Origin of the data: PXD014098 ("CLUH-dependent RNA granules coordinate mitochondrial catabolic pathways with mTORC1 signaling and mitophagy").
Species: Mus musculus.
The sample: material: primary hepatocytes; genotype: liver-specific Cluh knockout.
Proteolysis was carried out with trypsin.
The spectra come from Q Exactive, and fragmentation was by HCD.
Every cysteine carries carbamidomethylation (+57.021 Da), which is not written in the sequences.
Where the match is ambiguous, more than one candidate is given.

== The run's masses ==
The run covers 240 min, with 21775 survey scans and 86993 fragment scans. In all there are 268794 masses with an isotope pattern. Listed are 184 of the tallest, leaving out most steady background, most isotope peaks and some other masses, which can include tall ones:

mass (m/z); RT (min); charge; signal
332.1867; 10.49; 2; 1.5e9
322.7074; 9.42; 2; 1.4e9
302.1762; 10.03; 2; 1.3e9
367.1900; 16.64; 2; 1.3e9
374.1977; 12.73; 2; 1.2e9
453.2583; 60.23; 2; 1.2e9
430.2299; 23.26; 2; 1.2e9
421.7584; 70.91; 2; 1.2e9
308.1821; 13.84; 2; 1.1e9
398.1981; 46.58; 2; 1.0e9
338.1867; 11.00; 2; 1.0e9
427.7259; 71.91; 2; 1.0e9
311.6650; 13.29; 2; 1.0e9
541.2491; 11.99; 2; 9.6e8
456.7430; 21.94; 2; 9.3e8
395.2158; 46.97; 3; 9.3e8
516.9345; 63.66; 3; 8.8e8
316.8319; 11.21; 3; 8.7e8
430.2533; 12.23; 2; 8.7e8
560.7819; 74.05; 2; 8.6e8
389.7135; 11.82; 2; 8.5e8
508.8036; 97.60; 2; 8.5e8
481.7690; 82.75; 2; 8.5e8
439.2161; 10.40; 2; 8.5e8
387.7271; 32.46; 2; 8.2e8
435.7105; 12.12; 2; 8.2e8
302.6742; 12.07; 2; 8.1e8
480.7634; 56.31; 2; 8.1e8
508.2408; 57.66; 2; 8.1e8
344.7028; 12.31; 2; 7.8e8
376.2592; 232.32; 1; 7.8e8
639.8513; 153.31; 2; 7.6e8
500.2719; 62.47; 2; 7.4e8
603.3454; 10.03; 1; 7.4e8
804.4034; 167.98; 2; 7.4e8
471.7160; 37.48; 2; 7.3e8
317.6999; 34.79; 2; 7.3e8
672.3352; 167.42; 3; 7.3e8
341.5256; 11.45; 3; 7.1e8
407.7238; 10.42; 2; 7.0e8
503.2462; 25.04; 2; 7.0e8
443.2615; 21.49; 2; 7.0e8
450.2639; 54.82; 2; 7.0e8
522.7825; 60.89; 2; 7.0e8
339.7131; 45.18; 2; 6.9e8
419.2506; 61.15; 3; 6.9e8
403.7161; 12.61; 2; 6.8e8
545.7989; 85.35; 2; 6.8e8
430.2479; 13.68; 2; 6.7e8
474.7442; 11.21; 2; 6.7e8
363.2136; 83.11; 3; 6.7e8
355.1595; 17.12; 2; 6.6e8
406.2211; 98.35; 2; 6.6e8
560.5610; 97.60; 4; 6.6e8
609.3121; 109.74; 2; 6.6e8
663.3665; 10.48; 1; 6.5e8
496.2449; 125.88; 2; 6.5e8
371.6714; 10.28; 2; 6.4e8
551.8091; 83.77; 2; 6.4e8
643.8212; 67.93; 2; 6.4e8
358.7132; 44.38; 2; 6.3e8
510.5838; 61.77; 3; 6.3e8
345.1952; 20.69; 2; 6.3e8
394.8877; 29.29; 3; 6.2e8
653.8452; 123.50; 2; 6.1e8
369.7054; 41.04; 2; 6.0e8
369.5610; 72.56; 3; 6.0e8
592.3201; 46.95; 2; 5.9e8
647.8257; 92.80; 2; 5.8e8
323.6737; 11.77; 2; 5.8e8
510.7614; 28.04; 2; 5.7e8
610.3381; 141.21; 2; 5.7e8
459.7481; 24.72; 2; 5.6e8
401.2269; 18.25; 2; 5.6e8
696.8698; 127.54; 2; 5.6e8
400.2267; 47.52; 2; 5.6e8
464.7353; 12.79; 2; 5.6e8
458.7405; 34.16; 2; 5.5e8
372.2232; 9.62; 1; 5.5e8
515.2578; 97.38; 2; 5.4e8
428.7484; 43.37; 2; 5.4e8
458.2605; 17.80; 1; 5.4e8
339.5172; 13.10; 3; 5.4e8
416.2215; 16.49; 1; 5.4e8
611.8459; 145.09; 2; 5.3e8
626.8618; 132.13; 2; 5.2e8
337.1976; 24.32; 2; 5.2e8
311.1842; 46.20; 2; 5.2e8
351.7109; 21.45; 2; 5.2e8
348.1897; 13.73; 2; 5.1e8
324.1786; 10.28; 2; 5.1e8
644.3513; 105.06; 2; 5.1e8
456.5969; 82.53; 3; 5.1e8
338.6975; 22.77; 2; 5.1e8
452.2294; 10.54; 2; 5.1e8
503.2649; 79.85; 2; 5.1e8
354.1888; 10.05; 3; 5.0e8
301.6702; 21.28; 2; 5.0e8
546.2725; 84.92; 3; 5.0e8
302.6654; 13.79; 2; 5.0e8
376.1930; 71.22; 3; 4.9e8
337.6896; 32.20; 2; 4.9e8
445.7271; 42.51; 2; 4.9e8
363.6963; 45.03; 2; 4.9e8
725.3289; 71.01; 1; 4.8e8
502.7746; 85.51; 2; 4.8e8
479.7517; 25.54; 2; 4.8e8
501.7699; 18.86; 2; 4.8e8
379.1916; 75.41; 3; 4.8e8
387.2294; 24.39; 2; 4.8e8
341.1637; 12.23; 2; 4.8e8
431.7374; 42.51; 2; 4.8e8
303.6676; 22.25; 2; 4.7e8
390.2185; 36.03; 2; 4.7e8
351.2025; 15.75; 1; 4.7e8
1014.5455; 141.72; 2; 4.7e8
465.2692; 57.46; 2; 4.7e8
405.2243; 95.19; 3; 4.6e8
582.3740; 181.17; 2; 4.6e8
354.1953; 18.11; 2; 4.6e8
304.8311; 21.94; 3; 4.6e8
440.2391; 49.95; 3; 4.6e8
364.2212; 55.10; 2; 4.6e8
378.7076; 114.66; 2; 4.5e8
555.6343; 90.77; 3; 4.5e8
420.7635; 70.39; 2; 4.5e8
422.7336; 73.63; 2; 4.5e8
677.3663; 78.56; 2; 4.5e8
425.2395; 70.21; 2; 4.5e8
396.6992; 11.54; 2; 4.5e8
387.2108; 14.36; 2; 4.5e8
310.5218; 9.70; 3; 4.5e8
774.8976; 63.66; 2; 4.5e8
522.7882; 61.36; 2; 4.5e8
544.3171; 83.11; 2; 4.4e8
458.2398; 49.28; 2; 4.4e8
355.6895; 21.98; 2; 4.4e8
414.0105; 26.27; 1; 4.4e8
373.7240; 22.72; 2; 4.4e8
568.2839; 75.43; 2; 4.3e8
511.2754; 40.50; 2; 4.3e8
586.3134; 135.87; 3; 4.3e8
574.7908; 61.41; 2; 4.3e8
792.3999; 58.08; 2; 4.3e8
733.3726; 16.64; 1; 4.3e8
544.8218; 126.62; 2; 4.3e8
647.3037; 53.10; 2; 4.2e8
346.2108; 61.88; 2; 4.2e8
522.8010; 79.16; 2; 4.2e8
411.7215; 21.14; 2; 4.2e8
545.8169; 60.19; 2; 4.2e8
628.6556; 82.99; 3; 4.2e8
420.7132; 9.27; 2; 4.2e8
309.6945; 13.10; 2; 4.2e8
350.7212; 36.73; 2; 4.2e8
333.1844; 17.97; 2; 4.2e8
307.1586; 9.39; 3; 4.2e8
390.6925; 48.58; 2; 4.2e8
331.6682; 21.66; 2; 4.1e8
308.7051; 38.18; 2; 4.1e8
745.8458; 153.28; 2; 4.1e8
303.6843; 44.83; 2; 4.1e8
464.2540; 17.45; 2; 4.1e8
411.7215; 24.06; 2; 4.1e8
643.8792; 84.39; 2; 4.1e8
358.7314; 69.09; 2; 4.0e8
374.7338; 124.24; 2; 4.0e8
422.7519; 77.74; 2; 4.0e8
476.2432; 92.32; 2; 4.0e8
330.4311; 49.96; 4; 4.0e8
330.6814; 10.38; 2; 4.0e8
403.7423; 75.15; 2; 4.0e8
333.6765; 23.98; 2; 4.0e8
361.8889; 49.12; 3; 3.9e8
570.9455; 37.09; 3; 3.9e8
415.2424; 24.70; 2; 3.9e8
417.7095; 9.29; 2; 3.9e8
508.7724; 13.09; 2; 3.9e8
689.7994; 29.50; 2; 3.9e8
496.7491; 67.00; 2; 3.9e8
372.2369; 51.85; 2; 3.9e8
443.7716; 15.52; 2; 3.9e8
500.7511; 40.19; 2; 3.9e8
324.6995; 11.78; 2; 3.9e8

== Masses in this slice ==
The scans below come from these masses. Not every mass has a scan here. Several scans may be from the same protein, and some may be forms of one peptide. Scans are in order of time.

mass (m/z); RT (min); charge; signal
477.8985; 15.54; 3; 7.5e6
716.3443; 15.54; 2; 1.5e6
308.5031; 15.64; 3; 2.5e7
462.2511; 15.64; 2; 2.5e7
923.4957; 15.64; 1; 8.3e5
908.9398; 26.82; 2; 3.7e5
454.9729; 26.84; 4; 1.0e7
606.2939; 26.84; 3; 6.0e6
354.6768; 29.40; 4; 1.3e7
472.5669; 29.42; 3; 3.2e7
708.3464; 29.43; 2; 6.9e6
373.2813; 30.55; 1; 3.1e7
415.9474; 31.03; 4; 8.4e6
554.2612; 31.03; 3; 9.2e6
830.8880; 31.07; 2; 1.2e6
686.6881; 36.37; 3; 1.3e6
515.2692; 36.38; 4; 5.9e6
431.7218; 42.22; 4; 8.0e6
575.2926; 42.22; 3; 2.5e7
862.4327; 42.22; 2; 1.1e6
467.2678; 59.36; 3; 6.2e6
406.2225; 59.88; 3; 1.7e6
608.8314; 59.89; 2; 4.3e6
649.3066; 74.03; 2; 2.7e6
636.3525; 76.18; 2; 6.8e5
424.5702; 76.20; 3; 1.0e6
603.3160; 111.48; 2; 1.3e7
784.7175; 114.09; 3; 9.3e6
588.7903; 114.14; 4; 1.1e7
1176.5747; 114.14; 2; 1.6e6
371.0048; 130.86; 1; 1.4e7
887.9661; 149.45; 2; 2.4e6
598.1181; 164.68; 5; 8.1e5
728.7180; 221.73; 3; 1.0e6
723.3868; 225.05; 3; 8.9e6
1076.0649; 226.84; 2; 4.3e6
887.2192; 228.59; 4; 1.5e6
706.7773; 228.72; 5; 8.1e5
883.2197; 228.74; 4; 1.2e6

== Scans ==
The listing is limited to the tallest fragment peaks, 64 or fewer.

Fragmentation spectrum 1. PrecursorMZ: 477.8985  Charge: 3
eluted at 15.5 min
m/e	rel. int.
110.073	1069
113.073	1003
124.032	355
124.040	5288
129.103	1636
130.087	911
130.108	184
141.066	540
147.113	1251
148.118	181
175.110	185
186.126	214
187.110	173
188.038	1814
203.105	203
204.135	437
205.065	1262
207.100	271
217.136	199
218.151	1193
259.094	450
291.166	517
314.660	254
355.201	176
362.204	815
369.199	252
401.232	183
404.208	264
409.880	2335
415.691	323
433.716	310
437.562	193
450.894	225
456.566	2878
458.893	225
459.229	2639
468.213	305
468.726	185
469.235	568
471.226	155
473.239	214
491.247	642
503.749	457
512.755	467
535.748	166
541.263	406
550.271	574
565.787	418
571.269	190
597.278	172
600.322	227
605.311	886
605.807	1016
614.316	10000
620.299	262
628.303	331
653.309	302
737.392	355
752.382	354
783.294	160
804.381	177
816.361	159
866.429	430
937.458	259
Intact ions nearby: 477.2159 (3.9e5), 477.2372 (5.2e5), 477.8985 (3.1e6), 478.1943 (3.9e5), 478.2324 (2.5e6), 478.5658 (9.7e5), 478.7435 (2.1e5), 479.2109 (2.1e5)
Top hit: GM(ox)PFRQAHEASGK
Conf.: very high, 99%
Close rivals: none
Ions assigned:
614.316  y11^2
456.566  p-CH4SO^3
409.880  y11^3
129.103  y1-H2O
205.065  b2
147.113  y1
110.073  H immonium
605.807  y11-NH3^2
130.087  y1-NH3
605.311  y11-H2O^2
362.204  y4
491.247  y5
141.066  b2-CH4SO
291.166  y3
204.135  y2
565.787  y10^2
628.303  y6
314.660  y6^2
458.893  y12^3
186.126  y2-H2O
473.239  y5-H2O
571.269  b10^2
130.108  y1-H2O isotope
401.232  internal-PFR
148.118  y1 isotope
804.381  b7
187.110  y2-NH3
535.748  b9^2
471.226  b8^2

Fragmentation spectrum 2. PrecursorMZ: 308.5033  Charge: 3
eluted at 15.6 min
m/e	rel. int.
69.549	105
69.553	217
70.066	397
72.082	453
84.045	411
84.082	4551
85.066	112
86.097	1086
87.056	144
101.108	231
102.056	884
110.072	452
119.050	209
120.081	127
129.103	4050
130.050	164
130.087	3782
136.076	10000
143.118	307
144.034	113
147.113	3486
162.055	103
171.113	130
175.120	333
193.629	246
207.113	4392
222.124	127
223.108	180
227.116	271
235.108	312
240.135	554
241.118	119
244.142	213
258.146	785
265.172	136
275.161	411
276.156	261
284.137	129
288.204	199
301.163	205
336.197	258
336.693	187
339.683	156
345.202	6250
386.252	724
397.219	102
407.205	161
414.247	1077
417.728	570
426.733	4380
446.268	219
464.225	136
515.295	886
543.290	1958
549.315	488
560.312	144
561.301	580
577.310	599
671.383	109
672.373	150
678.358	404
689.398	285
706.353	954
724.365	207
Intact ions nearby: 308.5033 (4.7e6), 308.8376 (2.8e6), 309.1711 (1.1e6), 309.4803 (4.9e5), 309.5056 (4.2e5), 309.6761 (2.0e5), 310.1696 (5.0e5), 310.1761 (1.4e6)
Top hit: AYSRGLEK
Conf.: very high, 99%
Close rivals: none
Ions assigned:
136.076  Y immonium
345.202  y6^2
84.082  K-NH3 immonium
207.113  a2
426.733  y7^2
129.103  y1-H2O
130.087  y1-NH3
147.113  y1
86.097  L/I immonium
414.247  internal-SRGL
102.056  E immonium
258.146  y2-H2O
417.728  y7-H2O^2
84.045  E-H2O immonium
235.108  b2
143.118  internal-GL-CO
689.398  y6
276.156  y2
336.197  y6-H2O^2
101.108  K immonium
244.142  internal-SR
301.163  internal-SRG
407.205  internal-YSR
672.373  y6-NH3
464.225  internal-YSRG
171.113  internal-GL
671.383  y6-H2O

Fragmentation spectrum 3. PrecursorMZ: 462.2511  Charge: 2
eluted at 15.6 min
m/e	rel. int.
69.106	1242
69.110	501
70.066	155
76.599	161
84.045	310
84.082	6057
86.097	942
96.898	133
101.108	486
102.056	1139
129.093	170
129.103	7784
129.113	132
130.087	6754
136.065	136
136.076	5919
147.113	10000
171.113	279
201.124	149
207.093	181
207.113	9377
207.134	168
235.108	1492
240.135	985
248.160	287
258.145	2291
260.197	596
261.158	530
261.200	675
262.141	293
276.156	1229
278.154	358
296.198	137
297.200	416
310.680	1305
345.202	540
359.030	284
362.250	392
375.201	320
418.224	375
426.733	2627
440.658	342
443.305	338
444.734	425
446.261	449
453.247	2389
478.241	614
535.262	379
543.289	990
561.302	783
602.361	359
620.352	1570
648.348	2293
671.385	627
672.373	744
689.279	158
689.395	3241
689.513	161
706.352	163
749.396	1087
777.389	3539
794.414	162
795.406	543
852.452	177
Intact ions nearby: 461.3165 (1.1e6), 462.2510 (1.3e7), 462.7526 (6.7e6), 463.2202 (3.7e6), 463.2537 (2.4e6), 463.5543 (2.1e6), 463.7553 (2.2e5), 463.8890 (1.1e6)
The same neutral mass as scan 2, at another charge and at about the same time. Recurring here: scan 2's b2, y1, y2, y6, y6^2 and y7^2.
Top hit: AYSRGLEK
Conf.: very high, 99%
Close rivals: none
Ions assigned:
147.113  y1
207.113  a2
129.103  y1-H2O
130.087  y1-NH3
84.082  K-NH3 immonium
136.076  Y immonium
777.389  b7
689.395  y6
426.733  y7^2
453.247  p-H2O^2
648.348  b6
258.145  y2-H2O
620.352  a6
235.108  b2
276.156  y2
102.056  E immonium
749.396  a7
86.097  L/I immonium
672.373  y6-NH3
671.385  y6-H2O
478.241  b4
345.202  y6^2
101.108  K immonium
446.261  y4
535.262  b5
418.224  y7-NH3^2
602.361  y5
84.045  E-H2O immonium
171.113  internal-GL
852.452  y7
129.113  R immonium

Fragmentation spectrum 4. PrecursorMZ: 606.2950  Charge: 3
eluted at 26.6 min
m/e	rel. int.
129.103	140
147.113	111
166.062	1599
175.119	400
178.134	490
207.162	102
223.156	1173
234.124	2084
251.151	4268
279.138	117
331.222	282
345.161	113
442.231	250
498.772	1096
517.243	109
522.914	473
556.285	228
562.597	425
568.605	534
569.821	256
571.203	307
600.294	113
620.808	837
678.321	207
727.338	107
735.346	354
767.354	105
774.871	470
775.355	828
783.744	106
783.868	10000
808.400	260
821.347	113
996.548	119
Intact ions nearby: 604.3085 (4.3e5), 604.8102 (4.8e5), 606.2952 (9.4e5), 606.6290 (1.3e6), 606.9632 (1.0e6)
Top hit: LHPNDEDIHTANERR
Conf.: very high, 99%
Close rivals: none
Ions assigned:
783.868  y13^2
251.151  b2
223.156  a2
498.772  y8^2
620.808  y10^2
775.355  y13-NH3^2
568.605  y14^3
522.914  y13^3
774.871  y13-H2O^2
175.119  y1
735.346  y12^2
571.203  internal-PNDED
331.222  y2
442.231  y7^2
556.285  y9^2
678.321  y11^2
996.548  y8
821.347  b7
600.294  p-H2O^3

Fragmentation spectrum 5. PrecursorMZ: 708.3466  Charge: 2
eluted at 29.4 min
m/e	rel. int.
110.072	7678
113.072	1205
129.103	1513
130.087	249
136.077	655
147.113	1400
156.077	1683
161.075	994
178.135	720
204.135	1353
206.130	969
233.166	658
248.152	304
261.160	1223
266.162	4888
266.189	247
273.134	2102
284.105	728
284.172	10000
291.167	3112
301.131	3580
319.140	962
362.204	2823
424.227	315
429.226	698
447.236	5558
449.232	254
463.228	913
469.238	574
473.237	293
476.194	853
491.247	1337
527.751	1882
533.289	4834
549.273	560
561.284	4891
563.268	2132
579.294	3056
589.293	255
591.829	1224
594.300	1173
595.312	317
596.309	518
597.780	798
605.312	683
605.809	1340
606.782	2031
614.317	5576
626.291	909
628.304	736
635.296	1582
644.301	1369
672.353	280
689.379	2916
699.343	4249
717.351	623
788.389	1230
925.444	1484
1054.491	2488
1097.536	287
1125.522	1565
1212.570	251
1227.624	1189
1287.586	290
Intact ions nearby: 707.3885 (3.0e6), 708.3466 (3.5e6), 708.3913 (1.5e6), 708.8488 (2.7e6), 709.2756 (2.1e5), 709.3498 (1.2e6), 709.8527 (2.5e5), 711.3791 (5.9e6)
Against scan 1, the neutral mass is about 16.00 Da lighter. Recurring here: that scan's y1, y2, y3, y4, y5, y6 and y11^2. Moved by the same mass, divided by the ion's charge: scan 1's b7 to 788.389, b8^2 to 463.228, b9^2 to 527.751, b10^2 to 563.268.
Top hit: GMPFRQAHEASGK
Conf.: very high, 99%
Close rivals: none
Ions assigned:
110.072  H immonium
614.317  y11^2
699.343  y7
291.167  y3
362.204  y4
1054.491  b9
563.268  b10^2
606.782  b11^2
527.751  b9^2
635.296  b12^2
1125.522  b10
129.103  y1-H2O
925.444  b8
147.113  y1
204.135  y2
605.809  y11-NH3^2
491.247  y5
788.389  b7
1227.624  y11
161.075  a2
463.228  b8^2
626.291  b12-H2O^2
597.780  b11-H2O^2
628.304  y6
605.312  y11-H2O^2
717.351  b6
473.237  y5-H2O
1097.536  a10
589.293  b5
1212.570  b11
130.087  y1-NH3

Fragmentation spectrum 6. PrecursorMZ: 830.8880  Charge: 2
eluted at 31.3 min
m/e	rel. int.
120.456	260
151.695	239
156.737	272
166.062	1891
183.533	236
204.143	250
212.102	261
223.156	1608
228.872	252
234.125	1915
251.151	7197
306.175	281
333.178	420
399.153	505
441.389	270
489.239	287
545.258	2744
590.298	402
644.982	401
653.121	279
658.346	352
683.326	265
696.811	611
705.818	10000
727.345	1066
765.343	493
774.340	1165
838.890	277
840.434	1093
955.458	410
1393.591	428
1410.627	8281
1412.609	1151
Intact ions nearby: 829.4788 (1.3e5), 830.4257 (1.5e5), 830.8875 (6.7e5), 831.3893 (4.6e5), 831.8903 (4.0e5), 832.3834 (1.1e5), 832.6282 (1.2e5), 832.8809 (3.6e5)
Against scan 4, this peptide measures about 156.10 Da lighter. Recurring here: that scan's b2. Moved by the same mass, divided by the ion's charge: scan 4's y8 to 840.434 (y7 here), y13^2 to 705.818 (y12^2 here).
Top hit: LHPNDEDIHTANER
Conf.: very high, 99%
Close rivals: none
Ions assigned:
705.818  y12^2
1410.627  y12
251.151  b2
223.156  a2
774.340  y13^2
840.434  y7
727.345  y6
696.811  y12-H2O^2
765.343  y13-H2O^2
1393.591  y12-NH3
955.458  y8
590.298  y5
489.239  y4
212.102  internal-PN

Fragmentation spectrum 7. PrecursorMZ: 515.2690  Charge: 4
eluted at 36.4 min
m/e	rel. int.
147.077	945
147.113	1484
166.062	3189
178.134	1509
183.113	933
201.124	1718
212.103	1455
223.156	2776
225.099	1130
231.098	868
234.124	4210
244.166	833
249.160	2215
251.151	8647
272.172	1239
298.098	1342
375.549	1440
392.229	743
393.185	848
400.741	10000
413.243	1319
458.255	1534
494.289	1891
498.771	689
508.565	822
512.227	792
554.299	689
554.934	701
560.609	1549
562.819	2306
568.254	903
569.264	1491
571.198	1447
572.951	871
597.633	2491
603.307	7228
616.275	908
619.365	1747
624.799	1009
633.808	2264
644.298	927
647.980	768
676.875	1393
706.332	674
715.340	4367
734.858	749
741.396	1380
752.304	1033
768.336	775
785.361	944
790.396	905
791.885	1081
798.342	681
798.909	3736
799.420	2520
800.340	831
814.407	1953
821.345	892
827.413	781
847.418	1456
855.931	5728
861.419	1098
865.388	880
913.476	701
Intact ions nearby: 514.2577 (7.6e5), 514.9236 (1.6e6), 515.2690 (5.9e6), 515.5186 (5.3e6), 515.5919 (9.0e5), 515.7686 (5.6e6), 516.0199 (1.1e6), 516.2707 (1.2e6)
Relative to scan 4, the neutral mass is about 241.18 Da heavier. Recurring here: that scan's b2 and b7. Shifted by that mass, divided by the ion's charge: that scan's y7^2 to 562.819 (y9^2 here), y8^2 to 619.365 (y10^2 here), y9^2 to 676.875 (y11^2 here), y10^2 to 741.396 (y12^2 here), y11^2 to 798.909 (y13^2 here).
Top hit: LHPNDEDIHTANERRLK
Conf.: very high, 99%
Close rivals: none
Ions assigned:
251.151  b2
603.307  y15^3
855.931  y14^2
798.909  y13^2
223.156  a2
562.819  y9^2
494.289  y8^2
619.365  y10^2
147.113  y1
847.418  y14-NH3^2
571.198  internal-PNDED
375.549  y9^3
676.875  y11^2
741.396  y12^2
413.243  y10^3
790.396  y13-NH3^2
821.345  b7

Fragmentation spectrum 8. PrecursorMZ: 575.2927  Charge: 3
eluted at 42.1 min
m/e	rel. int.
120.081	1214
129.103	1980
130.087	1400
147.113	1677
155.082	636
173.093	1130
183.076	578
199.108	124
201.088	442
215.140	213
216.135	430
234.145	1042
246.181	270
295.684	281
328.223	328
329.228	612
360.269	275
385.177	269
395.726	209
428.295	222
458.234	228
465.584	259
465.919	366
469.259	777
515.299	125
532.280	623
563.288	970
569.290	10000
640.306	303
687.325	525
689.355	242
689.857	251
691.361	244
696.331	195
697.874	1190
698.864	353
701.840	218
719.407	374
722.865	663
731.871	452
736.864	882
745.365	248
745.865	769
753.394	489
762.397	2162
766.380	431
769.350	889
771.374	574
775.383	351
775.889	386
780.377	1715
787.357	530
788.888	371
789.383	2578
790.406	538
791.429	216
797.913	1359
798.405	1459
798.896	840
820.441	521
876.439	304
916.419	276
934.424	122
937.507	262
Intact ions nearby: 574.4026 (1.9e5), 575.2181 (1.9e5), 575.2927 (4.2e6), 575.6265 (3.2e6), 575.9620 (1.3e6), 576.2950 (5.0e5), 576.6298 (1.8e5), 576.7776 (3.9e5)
Top hit: EAETRAEFAERTVSK
Conf.: very high, 99%
Close rivals: none
Ions assigned:
789.383  b14^2
762.397  y13^2
129.103  y1-H2O
780.377  b14-H2O^2
147.113  y1
130.087  y1-NH3
797.913  y14^2
120.081  F immonium
697.874  y12^2
173.093  a2
234.145  y2
769.350  b7-H2O
736.864  b13-H2O^2
469.259  y8^2
745.865  b13^2
532.280  y14^3
183.076  b2-H2O
787.357  b7
687.325  b12-H2O^2
753.394  y13-H2O^2
201.088  b2
216.135  y2-H2O
719.407  y6
465.919  y12^3 isotope
640.306  b6-H2O
295.684  y5^2
916.419  b8-H2O
385.177  b7-H2O^2
937.507  y8
465.584  y12^3
689.857  y12-NH3^2 isotope
689.355  y12-NH3^2
458.234  internal-AETR
395.726  y7^2
696.331  b12^2
934.424  b8

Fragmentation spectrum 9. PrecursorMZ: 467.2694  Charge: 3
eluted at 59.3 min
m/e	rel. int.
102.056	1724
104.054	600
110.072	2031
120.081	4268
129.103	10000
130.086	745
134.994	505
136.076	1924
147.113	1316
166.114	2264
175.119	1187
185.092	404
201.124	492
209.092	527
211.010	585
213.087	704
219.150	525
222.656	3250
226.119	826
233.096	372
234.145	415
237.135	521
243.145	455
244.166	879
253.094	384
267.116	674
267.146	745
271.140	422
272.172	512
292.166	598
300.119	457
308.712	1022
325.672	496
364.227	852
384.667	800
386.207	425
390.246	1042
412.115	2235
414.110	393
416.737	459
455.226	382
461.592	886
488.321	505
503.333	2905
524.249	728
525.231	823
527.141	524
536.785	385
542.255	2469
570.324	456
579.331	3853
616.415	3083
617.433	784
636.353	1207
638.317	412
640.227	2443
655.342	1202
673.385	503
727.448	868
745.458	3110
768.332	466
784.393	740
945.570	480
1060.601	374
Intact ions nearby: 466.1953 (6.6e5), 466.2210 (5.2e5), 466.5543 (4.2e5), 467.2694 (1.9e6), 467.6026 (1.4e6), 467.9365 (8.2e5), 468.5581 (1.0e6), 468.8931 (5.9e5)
Top hit: KNPDSLELIRSK
Conf.: very high, 99%
Close rivals: none
Ions assigned:
129.103  y1-H2O
579.331  y10^2
745.458  y6
616.415  y5
503.333  y4
542.255  b5
102.056  E immonium
147.113  y1
636.353  y11^2
655.342  b6
390.246  y3
308.712  y5^2
461.592  p-NH3^3
727.448  y6-H2O
364.227  y6-H2O^2
226.119  b2-NH3
525.231  b5-NH3
130.086  y1-NH3
784.393  b7
524.249  b5-H2O
945.570  y8
300.119  internal-PDS
570.324  y10-H2O^2
243.145  b2
234.145  y2
638.317  b6-NH3
455.226  b4
1060.601  y9

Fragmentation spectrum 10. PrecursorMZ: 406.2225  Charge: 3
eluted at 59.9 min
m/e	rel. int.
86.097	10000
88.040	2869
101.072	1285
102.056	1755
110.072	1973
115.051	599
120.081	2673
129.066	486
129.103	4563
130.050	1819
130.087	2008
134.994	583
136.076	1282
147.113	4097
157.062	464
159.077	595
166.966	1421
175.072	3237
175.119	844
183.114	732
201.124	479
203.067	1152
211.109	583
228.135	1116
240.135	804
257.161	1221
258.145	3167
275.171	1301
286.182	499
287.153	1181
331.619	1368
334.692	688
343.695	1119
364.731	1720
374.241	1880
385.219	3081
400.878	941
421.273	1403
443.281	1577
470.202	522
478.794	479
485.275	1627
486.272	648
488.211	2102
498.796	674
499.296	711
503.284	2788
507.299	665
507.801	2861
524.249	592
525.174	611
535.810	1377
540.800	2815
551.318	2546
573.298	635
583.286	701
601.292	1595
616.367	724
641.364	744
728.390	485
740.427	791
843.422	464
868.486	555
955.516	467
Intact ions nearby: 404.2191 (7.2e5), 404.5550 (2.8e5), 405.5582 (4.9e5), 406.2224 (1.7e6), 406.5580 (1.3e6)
Top hit: DSERLLEVQK
Conf.: very high, 99%
Close rivals: none
Ions assigned:
86.097  L/I immonium
129.103  y1-H2O
147.113  y1
175.072  a2
258.145  y2-NH3
88.040  a1
507.801  y8^2
503.284  y4
551.318  y9^2
488.211  b4
130.087  y1-NH3
374.241  y3
102.056  E immonium
485.275  y4-H2O
601.292  b5
443.281  y7^2
275.171  y2
101.072  Q immonium
257.161  y2-H2O
203.067  b2
228.135  internal-VQ
616.367  y5
499.296  y8-H2O^2 isotope
583.286  b5-H2O
498.796  y8-H2O^2
486.272  internal-SERL
573.298  a5
470.202  b4-H2O
843.422  b7

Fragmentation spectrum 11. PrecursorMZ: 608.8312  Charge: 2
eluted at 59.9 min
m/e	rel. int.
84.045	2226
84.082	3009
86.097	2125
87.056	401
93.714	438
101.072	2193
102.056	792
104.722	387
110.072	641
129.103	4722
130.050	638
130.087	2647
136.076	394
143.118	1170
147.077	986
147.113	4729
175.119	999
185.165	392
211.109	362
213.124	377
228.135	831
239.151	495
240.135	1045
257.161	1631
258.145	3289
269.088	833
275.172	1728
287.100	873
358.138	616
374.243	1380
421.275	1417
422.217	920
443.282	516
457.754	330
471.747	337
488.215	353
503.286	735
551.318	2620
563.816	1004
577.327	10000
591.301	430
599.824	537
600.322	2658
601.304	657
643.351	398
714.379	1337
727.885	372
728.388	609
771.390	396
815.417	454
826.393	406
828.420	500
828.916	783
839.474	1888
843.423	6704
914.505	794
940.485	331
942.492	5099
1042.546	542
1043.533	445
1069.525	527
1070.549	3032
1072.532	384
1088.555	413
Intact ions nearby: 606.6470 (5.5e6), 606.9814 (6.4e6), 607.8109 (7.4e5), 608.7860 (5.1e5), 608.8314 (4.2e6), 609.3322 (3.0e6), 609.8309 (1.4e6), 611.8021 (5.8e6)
The same neutral mass as scan 10, at another charge and at about the same time. Shared peaks include scan 10's b4, b7, y1, y2, y3, y4, y7^2 and y9^2.
Top hit: DSERLLEVQK
Conf.: very high, 99%
Close rivals: none
Ions assigned:
843.423  b7
942.492  b8
147.113  y1
129.103  y1-H2O
258.145  y2-NH3
1070.549  b9
84.082  K-NH3 immonium
600.322  p-NH3^2
130.087  y1-NH3
551.318  y9^2
84.045  E-H2O immonium
101.072  Q immonium
86.097  L/I immonium
275.172  y2
257.161  y2-H2O
374.243  y3
714.379  b6
422.217  b7^2
228.135  internal-VQ
102.056  E immonium
503.286  y4
599.824  p-H2O^2
443.282  y7^2
826.393  b7-NH3
488.215  b4
471.747  b8^2

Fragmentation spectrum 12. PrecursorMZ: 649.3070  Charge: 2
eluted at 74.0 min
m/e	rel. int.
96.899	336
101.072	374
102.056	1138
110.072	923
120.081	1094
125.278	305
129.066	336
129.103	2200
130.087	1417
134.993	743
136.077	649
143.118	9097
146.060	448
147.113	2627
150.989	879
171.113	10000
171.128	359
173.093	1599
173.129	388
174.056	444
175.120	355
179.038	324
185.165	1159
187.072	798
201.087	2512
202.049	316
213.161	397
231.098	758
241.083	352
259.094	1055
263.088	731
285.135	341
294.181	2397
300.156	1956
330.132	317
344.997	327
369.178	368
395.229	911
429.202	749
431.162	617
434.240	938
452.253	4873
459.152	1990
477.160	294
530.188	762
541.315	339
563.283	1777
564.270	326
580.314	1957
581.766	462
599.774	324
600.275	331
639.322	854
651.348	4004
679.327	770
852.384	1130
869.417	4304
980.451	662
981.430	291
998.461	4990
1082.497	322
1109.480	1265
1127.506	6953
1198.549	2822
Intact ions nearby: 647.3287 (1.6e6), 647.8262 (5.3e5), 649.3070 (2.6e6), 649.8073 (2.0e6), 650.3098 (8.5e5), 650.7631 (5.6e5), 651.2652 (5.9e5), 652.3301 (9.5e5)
Top hit: VAEEW(diox)AQGTFK
Conf.: high, 90%
Close rivals: none
Ions assigned:
171.113  b2
143.118  a2
1127.506  y9
998.461  y8
452.253  y4
869.417  y7
651.348  y6
1198.549  y10
147.113  y1
201.087  internal-AE
294.181  y2
129.103  y1-H2O
459.152  internal-EEW(diox)-H2O
580.314  y5
300.156  b3
563.283  y5-NH3
173.093  internal-AE-CO
130.087  y1-NH3
102.056  E immonium
852.384  y7-NH3
120.081  F immonium
259.094  internal-EE
434.240  y4-H2O
395.229  y3
231.098  internal-EE-CO
429.202  b4
980.451  y8-H2O
101.072  Q immonium
241.083  internal-EE-H2O
600.275  y10^2 isotope
599.774  y10^2
330.132  internal-AEE
477.160  internal-EEW(diox)
981.430  y8-NH3

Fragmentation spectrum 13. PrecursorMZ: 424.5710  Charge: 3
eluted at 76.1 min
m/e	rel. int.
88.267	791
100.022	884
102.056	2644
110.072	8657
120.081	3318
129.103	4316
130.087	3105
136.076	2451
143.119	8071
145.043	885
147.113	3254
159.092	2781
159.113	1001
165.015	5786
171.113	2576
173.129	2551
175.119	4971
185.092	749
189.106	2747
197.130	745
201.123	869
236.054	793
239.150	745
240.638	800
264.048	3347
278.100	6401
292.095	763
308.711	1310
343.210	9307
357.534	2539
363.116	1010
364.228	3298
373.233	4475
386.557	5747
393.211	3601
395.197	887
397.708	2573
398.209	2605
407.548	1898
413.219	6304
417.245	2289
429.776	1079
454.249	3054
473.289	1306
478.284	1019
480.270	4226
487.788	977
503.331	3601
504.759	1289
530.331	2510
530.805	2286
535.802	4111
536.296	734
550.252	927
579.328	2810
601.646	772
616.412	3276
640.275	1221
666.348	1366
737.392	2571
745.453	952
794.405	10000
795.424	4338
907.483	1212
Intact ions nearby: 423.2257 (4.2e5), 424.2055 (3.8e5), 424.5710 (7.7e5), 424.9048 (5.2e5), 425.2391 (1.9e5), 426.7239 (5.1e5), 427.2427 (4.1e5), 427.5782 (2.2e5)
Relative to scan 9, this peptide measures about 128.10 Da lighter. Shared peaks include that scan's y1, y4, y5, y5^2, y6 and y10^2.
Top hit: NPDSLELIRSK
Conf.: very high, 99%
Close rivals: none
Ions assigned:
386.557  y10^3
373.233  y6^2
129.103  y1-H2O
503.331  y4
364.228  y6-H2O^2
616.412  y5
147.113  y1
130.087  y1-NH3
579.328  y10^2
102.056  E immonium
530.805  y9^2
308.711  y5^2
473.289  y8^2
429.776  y7^2
745.453  y6

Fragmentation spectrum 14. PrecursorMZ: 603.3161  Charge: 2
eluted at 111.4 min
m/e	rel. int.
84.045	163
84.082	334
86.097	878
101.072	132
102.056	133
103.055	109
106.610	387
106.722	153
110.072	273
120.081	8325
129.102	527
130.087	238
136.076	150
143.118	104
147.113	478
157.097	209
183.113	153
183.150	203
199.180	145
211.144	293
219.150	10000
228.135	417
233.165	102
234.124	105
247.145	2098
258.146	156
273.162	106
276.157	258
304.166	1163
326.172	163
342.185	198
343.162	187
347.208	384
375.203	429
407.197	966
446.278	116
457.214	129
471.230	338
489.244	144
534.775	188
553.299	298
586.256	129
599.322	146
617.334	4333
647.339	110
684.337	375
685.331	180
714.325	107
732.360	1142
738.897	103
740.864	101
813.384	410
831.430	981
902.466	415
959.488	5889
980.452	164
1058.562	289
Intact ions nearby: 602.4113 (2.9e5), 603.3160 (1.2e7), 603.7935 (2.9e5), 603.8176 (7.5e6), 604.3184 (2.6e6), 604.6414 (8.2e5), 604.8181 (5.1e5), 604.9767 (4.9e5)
Top hit: FVGAVDPIMEK
Conf.: very high, 99%
Close rivals: none
Ions assigned:
219.150  a2
120.081  F immonium
959.488  y9
617.334  y5
247.145  b2
304.166  b3
732.360  y6
831.430  y7
407.197  y3
86.097  L/I immonium
129.102  y1-H2O
147.113  y1
375.203  b4
228.135  internal-VGA
902.466  y8
347.208  a4
471.230  internal-PIME
84.082  K-NH3 immonium
211.144  internal-PI
1058.562  y10
276.157  y2
130.087  y1-NH3
157.097  internal-VG
183.150  internal-PI-CO
342.185  internal-PIM
343.162  internal-GAVD
84.045  E-H2O immonium
326.172  internal-DPI
258.146  y2-H2O
599.322  y5-H2O
102.056  E immonium
457.214  internal-DPIM

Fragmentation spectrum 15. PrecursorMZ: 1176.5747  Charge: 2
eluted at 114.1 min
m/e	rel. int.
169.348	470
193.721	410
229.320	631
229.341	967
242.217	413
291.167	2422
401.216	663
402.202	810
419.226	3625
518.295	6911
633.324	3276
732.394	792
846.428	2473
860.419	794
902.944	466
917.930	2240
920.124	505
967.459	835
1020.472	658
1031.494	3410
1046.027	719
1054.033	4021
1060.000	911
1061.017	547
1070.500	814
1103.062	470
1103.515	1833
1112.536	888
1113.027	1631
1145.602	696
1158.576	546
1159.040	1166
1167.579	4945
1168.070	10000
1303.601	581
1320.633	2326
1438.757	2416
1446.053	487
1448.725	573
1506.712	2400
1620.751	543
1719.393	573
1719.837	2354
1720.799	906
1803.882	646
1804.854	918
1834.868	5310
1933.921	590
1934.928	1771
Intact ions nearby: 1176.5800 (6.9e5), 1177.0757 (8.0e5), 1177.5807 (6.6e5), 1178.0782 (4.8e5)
Top hit: FNSSISYDRHLWNVDVQGSK
Conf.: very high, 99%
Close rivals: none
Ions assigned:
1168.070  p-NH3^2
518.295  y5
1834.868  b15
1167.579  p-H2O^2
419.226  y4
1031.494  b17^2
633.324  y6
846.428  y8
291.167  y3
1438.757  y12
1506.712  b12
1719.837  b14
1320.633  b11
917.930  b15^2
1103.515  b19^2
1060.000  b18^2
967.459  b16^2
1070.500  b9
402.202  y4-NH3
860.419  b14^2
732.394  y7
1046.027  y18^2
1145.602  y10
401.216  y4-H2O
1803.882  y15
1933.921  b16
1303.601  b11-NH3
1620.751  b13

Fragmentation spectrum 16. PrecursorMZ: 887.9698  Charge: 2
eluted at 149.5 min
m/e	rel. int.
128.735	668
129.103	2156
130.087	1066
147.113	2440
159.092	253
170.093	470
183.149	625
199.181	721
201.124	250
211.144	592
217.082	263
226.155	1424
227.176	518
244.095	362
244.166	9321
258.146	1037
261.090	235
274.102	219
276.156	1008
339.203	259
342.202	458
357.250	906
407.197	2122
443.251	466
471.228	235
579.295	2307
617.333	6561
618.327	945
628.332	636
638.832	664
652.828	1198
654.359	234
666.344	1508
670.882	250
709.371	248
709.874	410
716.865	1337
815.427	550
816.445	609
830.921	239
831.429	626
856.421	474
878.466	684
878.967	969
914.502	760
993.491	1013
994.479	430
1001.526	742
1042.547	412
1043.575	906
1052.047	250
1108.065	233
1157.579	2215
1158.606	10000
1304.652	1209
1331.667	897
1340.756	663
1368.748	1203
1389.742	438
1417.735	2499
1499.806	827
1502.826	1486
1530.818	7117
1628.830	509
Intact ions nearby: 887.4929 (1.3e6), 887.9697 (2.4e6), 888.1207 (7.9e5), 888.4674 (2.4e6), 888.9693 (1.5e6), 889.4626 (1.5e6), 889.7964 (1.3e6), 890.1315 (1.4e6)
Compared with scan 14, the neutral mass is about 569.31 Da heavier. The peaks in common include that scan's y1, y2, y3, y5 and y7. Moved by the same mass: scan 14's b2 to 816.445 (b7 here).
Top hit: LWGGRFVGAVDPIMEK
Conf.: very high, 98%
Close rivals: none
Ions assigned:
1158.606  b11
617.333  y5
147.113  y1
129.103  y1-H2O
407.197  y3
1368.748  b13
130.087  y1-NH3
258.146  y2-H2O
276.156  y2
878.967  p-H2O^2
1043.575  b10
1340.756  a13
628.332  b12^2
831.429  y7
816.445  b7
1628.830  b15
709.874  y13^2
159.092  W immonium
471.228  internal-PIME
Likely co-fragmented peptide: ITSRDIEVQDFLIPK, 2+, precursor 887.50. Ions: y2 244.166, y3 357.250, b7 815.427, b9 1042.547, b10 1157.579, b11 1304.652, b12 1417.735, b13 1530.818

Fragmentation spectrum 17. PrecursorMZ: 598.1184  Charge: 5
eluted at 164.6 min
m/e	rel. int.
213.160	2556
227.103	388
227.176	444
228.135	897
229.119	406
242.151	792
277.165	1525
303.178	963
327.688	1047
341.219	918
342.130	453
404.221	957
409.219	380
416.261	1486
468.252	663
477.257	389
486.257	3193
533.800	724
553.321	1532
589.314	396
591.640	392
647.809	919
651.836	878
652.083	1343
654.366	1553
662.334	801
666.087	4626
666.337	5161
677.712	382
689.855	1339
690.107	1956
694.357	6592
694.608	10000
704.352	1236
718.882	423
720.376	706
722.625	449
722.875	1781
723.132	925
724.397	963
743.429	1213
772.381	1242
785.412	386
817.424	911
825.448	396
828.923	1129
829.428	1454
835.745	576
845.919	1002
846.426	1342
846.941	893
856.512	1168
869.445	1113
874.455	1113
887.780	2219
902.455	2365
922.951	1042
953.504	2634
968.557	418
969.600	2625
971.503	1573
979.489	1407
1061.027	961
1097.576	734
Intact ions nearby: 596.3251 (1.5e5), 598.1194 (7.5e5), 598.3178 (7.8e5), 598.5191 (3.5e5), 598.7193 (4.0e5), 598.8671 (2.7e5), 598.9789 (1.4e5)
Top hit: VLIGTMVDRAEAERDVLFPGYTHLQR
Conf.: high, 90%
Close rivals: none
Ions assigned:
486.257  y8^2
953.504  y8-H2O
213.160  b2
887.780  y23^3
971.503  y8
654.366  y5
553.321  y4
277.165  y4^2
416.261  y3
829.428  b15^2 isotope
828.923  b15^2
874.455  y7
869.445  b16-H2O^2
327.688  y5^2
303.178  y2
817.424  y6
409.219  y6^2
Likely co-fragmented peptide: NILLSIGELPK, 2+, precursor 598.87. Ions: b2 228.135, b3 341.219, y7 743.429, y8 856.512, y9 969.600

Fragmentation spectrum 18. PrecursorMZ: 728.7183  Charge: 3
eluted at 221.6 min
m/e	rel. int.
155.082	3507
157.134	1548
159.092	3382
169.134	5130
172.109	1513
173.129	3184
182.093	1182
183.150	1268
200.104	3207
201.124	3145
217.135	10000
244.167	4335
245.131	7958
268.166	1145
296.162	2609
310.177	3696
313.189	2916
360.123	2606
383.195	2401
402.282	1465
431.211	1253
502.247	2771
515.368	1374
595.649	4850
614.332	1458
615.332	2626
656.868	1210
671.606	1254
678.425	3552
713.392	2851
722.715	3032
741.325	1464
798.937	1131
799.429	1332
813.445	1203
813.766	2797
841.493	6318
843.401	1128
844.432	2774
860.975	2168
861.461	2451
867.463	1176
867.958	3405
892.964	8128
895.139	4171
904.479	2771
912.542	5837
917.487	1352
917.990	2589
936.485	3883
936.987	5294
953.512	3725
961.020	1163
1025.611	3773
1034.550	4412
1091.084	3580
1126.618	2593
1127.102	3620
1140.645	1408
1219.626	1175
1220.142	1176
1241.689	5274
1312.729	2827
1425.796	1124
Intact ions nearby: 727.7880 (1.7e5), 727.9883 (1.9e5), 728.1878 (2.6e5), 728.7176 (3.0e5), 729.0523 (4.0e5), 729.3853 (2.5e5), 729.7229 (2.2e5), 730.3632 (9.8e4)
Top hit: QALSPDM(ox)LATDLAYYLVRK
Conf.: very high, 99%
Close rivals: none
Ions assigned:
892.964  y15^2
841.493  y6
912.542  y7
936.987  y16^2 isotope
1241.689  y10
936.485  y16^2
1025.611  y8
678.425  y5
200.104  b2
722.715  p-H2O^3
313.189  b3
1312.729  y11
844.432  y14^2
904.479  y16-CH4SO^2
296.162  b3-NH3
360.123  internal-PDM(ox)
383.195  b4-NH3
172.109  a2
402.282  y3
741.325  b7-H2O
1140.645  y9
515.368  y4
656.868  y11^2
182.093  b2-H2O
1425.796  y12

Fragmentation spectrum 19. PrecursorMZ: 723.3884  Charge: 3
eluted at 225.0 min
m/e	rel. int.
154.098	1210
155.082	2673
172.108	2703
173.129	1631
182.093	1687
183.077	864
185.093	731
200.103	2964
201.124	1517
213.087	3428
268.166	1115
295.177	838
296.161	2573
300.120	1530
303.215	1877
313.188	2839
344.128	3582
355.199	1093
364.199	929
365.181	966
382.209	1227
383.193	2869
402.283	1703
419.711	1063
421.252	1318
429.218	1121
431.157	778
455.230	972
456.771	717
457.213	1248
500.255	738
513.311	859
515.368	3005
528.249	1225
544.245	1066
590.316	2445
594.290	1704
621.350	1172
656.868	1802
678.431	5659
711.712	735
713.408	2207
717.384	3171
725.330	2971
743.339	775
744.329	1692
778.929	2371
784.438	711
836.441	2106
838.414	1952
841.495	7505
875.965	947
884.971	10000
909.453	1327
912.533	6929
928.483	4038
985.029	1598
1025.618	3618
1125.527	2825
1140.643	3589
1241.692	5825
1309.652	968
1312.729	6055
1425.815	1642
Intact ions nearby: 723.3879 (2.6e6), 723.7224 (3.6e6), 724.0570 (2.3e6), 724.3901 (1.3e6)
Relative to scan 18, the neutral mass is about 15.99 Da lighter. Recurring here: scan 18's y6, y7, y8, y9, y10, y11, y11^2 and y12. Shifted by that mass, divided by the ion's charge: scan 18's y14^2 to 836.441, y15^2 to 884.971, y16^2 to 928.483.
Top hit: QALSPDMLATDLAYYLVRK
Conf.: very high, 99%
Close rivals: none
Ions assigned:
884.971  y15^2
841.495  y6
912.533  y7
1312.729  y11
1241.692  y10
678.431  y5
928.483  y16^2
1025.618  y8
1140.643  y9
344.128  internal-PDM
213.087  internal-PD
717.384  p-H2O^3
515.368  y4
725.330  b7-H2O
200.103  b2
383.193  b4-NH3
313.188  b3
1125.527  b11-H2O
172.108  a2
296.161  b3-NH3
778.929  y13^2
713.408  y12^2
836.441  y14^2
838.414  b8-H2O
303.215  y2
656.868  y11^2
594.290  b6-H2O
402.283  y3
182.093  b2-H2O
1425.815  y12
173.129  internal-LS-CO
985.029  y17^2
300.120  internal-SPD
201.124  internal-LS
909.453  b9-H2O
421.252  y6^2
457.213  internal-PDML
382.209  b4-H2O
528.249  internal-PDMLA
621.350  y10^2
1309.652  b13-H2O
875.965  y15-H2O^2
183.077  b2-NH3
513.311  y8^2
295.177  b3-H2O
743.339  b7
185.093  internal-SP
456.771  y7^2

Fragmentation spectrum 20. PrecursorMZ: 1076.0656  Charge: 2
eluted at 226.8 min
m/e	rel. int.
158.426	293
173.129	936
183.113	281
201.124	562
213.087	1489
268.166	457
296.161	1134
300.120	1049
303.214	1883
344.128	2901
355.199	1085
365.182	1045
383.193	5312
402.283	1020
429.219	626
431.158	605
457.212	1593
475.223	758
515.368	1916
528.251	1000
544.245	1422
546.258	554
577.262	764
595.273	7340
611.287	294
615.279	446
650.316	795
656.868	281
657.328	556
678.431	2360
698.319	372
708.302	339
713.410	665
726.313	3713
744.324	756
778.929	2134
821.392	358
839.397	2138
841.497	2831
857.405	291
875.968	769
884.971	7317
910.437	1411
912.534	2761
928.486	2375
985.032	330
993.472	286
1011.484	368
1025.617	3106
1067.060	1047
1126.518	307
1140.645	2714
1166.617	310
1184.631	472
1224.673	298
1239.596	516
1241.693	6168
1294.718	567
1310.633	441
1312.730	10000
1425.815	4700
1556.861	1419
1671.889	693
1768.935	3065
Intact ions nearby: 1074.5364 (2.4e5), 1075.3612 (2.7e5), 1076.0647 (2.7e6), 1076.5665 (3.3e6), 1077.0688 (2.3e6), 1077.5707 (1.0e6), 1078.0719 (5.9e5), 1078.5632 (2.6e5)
Compared with scan 19, this peptide measures about 17.03 Da lighter. Recurring here: scan 19's y11, y11^2, y12, y12^2, y13^2, y15^2, y16^2 and y17^2. Shifted by that mass: that scan's b3 to 296.161, b7 to 726.313.
Top hit: (pyro)-QALSPDMLATDLAYYLVRK
Conf.: very high, 99%
Close rivals: none
Ions assigned:
1312.730  y11
595.273  b6
884.971  y15^2
1241.693  y10
383.193  b4
1425.815  y12
726.313  b7
1025.617  y8
1768.935  y15
344.128  internal-PDM
841.497  y6
912.534  y7
1140.645  y9
928.486  y16^2
678.431  y5
839.397  b8
778.929  y13^2
515.368  y4
303.214  y2
457.212  internal-PDML
213.087  internal-PD
1556.861  y13
910.437  b9
296.161  b3
355.199  a4
300.120  internal-SPD
1067.060  p-H2O^2
365.182  b4-H2O
402.283  y3
528.251  internal-PDMLA
173.129  internal-LS-CO
875.968  y15-H2O^2
577.262  b6-H2O
1671.889  y14
713.410  y12^2
431.158  internal-SPDM
1294.718  y11-H2O
201.124  internal-LS
1239.596  b12
268.166  a3
1310.633  b13
698.319  a7
1011.484  b10
821.392  b8-H2O
708.302  b7-H2O
985.032  y17^2
1126.518  b11
1224.673  y10-NH3
993.472  b10-H2O
656.868  y11^2
183.113  internal-LS-H2O

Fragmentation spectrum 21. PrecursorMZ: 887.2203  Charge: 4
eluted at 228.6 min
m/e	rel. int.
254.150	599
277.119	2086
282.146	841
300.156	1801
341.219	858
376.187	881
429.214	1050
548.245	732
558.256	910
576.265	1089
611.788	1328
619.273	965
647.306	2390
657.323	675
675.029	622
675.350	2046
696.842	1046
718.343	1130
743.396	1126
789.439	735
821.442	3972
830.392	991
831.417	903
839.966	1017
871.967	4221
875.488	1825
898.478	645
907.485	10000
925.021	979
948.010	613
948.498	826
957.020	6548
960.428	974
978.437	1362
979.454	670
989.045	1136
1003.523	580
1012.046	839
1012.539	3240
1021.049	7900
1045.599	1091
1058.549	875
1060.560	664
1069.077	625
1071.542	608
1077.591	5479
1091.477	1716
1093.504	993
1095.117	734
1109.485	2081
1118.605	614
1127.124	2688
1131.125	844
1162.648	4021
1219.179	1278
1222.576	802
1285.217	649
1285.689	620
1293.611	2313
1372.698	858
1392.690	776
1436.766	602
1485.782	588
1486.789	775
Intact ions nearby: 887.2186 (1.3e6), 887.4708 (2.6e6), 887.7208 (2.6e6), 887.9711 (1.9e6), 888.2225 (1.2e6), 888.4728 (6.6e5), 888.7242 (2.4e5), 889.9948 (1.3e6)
Top hit: EAVFEVSDTMIAVLQVATGVISTLQIHRENM(ox)K
Conf.: high, 90%
Close rivals: none
Ions assigned:
907.485  y16^2
1021.049  y18^2
957.020  y17^2
1077.591  y19^2
871.967  y15^2
1162.648  y21^2
821.442  y14^2
1012.539  y18-NH3^2
1127.124  y20^2
1293.611  b12
277.119  y2-NH3
1109.485  b10
875.488  y16-CH4SO^2
300.156  b3
1091.477  b10-H2O
978.437  b9
1219.179  y22^2
989.045  y18-CH4SO^2
743.396  y12^2
1045.599  y19-CH4SO^2
576.265  b5
429.214  b4-H2O
839.966  y15-CH4SO^2
830.392  y6
925.021  y17-CH4SO^2
960.428  b9-H2O
558.256  b5-H2O
376.187  internal-VFE
341.219  internal-VLQ
1372.698  y11
282.146  b3-H2O
1012.046  y18-H2O^2
948.498  y17-NH3^2
1222.576  b11
1392.690  b13
1486.789  y12 isotope
789.439  y14-CH4SO^2
657.323  b6-H2O
898.478  y16-H2O^2
1069.077  y19-NH3^2
1285.689  y10
1118.605  y20-NH3^2
948.010  y17-H2O^2
1071.542  y8
1485.782  y12

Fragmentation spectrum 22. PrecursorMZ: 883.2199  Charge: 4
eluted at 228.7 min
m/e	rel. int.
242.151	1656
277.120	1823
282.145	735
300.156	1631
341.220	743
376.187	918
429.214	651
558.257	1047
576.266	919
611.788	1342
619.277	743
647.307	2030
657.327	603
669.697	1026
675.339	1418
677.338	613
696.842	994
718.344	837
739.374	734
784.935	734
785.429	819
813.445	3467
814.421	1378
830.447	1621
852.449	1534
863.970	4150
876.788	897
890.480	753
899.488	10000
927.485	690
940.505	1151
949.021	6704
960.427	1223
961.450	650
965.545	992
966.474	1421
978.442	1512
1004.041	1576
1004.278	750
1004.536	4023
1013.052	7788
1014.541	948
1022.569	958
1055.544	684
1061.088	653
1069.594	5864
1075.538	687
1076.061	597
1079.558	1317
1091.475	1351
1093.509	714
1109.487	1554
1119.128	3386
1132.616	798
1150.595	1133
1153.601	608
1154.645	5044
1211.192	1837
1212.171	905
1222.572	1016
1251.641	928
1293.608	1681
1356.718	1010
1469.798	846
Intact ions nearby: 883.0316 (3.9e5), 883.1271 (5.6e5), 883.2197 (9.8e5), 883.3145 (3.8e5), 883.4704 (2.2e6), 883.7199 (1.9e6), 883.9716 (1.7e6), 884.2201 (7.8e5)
Relative to scan 21, this peptide measures about 16.00 Da lighter. Shared peaks include that scan's b3, b5, b9, b10, b11 and b12. Shifted by that mass, divided by the ion's charge: that scan's y8 to 1055.544, y11 to 1356.718, y12 to 1469.798, y14^2 to 813.445, y15^2 to 863.970.
Top hit: EAVFEVSDTMIAVLQVATGVISTLQIHRENMK
Conf.: very high, 99%
Close rivals: none
Ions assigned:
899.488  y16^2
1013.052  y18^2
949.021  y17^2
1069.594  y19^2
1154.645  y21^2
863.970  y15^2
1004.536  y18-NH3^2
813.445  y14^2
1119.128  y20^2
1211.192  y22^2
277.120  internal-FE
1293.608  b12
242.151  internal-LQ
300.156  b3
1004.041  y18-H2O^2
1109.487  b10
978.442  b9
675.339  b6
1091.475  b10-H2O
960.427  b9-H2O
940.505  y17-NH3^2
558.257  b5-H2O
1222.572  b11
1356.718  y11
576.266  b5
376.187  internal-VFE
1469.798  y12
890.480  y16-H2O^2
341.220  internal-VLQ
282.145  b3-H2O
784.935  y13^2
927.485  y7
1055.544  y8
1061.088  y19-NH3^2
429.214  b4-H2O
677.338  y5
657.327  b6-H2O

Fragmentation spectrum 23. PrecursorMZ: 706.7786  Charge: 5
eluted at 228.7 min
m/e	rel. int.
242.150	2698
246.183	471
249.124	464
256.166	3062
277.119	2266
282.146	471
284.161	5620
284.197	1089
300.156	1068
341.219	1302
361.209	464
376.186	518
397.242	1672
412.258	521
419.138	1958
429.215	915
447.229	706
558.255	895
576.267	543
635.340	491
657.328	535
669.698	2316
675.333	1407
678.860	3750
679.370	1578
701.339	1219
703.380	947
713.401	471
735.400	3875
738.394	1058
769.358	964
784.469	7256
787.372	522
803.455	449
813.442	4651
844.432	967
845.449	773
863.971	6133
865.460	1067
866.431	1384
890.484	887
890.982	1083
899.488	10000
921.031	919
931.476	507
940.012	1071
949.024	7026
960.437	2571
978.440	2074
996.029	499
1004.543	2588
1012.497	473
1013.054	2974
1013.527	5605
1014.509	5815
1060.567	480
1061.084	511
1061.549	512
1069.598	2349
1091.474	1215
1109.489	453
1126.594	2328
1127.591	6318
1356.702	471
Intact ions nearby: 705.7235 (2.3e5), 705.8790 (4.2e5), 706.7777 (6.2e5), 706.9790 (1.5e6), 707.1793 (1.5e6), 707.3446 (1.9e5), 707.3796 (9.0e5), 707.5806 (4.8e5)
The same neutral mass as scan 22, in a different charge state and at about the same time. Shared peaks include scan 22's b10, y11, y14^2, y15^2, y16^2, y17^2, y18^2 and y19^2.
Top hit: EAVFEVSDTMIAVLQVATGVISTLQIHRENMK
Conf.: high, 90%
Close rivals: none
Ions assigned:
899.488  y16^2
949.024  y17^2
863.971  y15^2
813.442  y14^2
735.400  y12^2
678.860  y11^2
1013.054  y18^2
242.150  internal-LQ
1004.543  y18-NH3^2
960.437  b9-H2O
1069.598  y19^2
277.119  internal-FE
978.440  b9
675.333  b6
341.219  internal-VLQ
1091.474  b10-H2O
284.197  internal-IAV
890.982  y16-NH3^2
940.012  y17-H2O^2
300.156  b3
703.380  p-NH3^5
429.215  b4-H2O
558.255  b5-H2O
890.484  y16-H2O^2
447.229  b4
576.267  b5
657.328  b6-H2O
412.258  internal-AVLQ
376.186  internal-VFE
1061.084  y19-NH3^2
635.340  y10^2
1060.567  y19-H2O^2
282.146  b3-H2O
713.401  y19^3
1356.702  y11
249.124  internal-FE-CO
1109.489  b10

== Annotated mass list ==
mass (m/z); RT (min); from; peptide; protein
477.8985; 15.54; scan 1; GM(ox)PFRQAHEASGK; Asl
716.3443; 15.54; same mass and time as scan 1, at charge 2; GM(ox)PFRQAHEASGK; Asl
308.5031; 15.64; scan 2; AYSRGLEK; Asl
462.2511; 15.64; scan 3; AYSRGLEK; Asl
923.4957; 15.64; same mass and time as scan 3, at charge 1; AYSRGLEK; Asl
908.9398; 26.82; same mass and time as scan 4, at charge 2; LHPNDEDIHTANERR; Asl
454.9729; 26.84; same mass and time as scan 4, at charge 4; LHPNDEDIHTANERR; Asl
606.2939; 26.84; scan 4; LHPNDEDIHTANERR; Asl
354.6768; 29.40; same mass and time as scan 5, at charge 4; GMPFRQAHEASGK; Asl
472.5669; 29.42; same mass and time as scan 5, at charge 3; GMPFRQAHEASGK; Asl
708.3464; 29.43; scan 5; GMPFRQAHEASGK; Asl
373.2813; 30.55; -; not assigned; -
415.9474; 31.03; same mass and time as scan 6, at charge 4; LHPNDEDIHTANER; Asl
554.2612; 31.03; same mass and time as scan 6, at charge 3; LHPNDEDIHTANER; Asl
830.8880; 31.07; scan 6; LHPNDEDIHTANER; Asl
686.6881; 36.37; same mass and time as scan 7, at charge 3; LHPNDEDIHTANERRLK; Asl
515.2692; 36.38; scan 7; LHPNDEDIHTANERRLK; Asl
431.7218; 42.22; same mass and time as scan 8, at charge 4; EAETRAEFAERTVSK; Tpm4
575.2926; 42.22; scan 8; EAETRAEFAERTVSK; Tpm4
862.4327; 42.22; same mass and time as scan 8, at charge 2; EAETRAEFAERTVSK; Tpm4
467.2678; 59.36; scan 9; KNPDSLELIRSK; Asl
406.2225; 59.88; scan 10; DSERLLEVQK; Asl
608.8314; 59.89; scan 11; DSERLLEVQK; Asl
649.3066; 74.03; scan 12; VAEEW(diox)AQGTFK; Asl
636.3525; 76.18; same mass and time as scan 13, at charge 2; NPDSLELIRSK; Asl
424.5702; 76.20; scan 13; NPDSLELIRSK; Asl
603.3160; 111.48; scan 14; FVGAVDPIMEK; Asl
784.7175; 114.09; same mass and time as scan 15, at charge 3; FNSSISYDRHLWNVDVQGSK; Asl
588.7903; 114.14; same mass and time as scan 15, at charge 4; FNSSISYDRHLWNVDVQGSK; Asl
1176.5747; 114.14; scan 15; FNSSISYDRHLWNVDVQGSK; Asl
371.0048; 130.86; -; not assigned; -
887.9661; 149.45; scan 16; LWGGRFVGAVDPIMEK; Asl
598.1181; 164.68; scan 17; VLIGTMVDRAEAERDVLFPGYTHLQR; Asl
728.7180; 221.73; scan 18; QALSPDM(ox)LATDLAYYLVRK; Asl
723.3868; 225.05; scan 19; QALSPDMLATDLAYYLVRK; Asl
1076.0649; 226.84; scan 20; (pyro)-QALSPDMLATDLAYYLVRK; Asl
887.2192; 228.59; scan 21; EAVFEVSDTMIAVLQVATGVISTLQIHRENM(ox)K; Asl
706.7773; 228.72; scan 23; EAVFEVSDTMIAVLQVATGVISTLQIHRENMK; Asl
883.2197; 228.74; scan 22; EAVFEVSDTMIAVLQVATGVISTLQIHRENMK; Asl

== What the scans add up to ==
- Scans 1, 2, 3, 4, 5, 6, 7, 9, 10, 11, 12, 13, 14, 15, 16, 17, 18, 19, 20, 21, 22 and 23: 15 peptides of Argininosuccinate lyase (Asl, Q91YI0). These scans cover residues 8-51, 70-97, 138-163, 183-192, 288-299 and 330-393 of its 464 residues.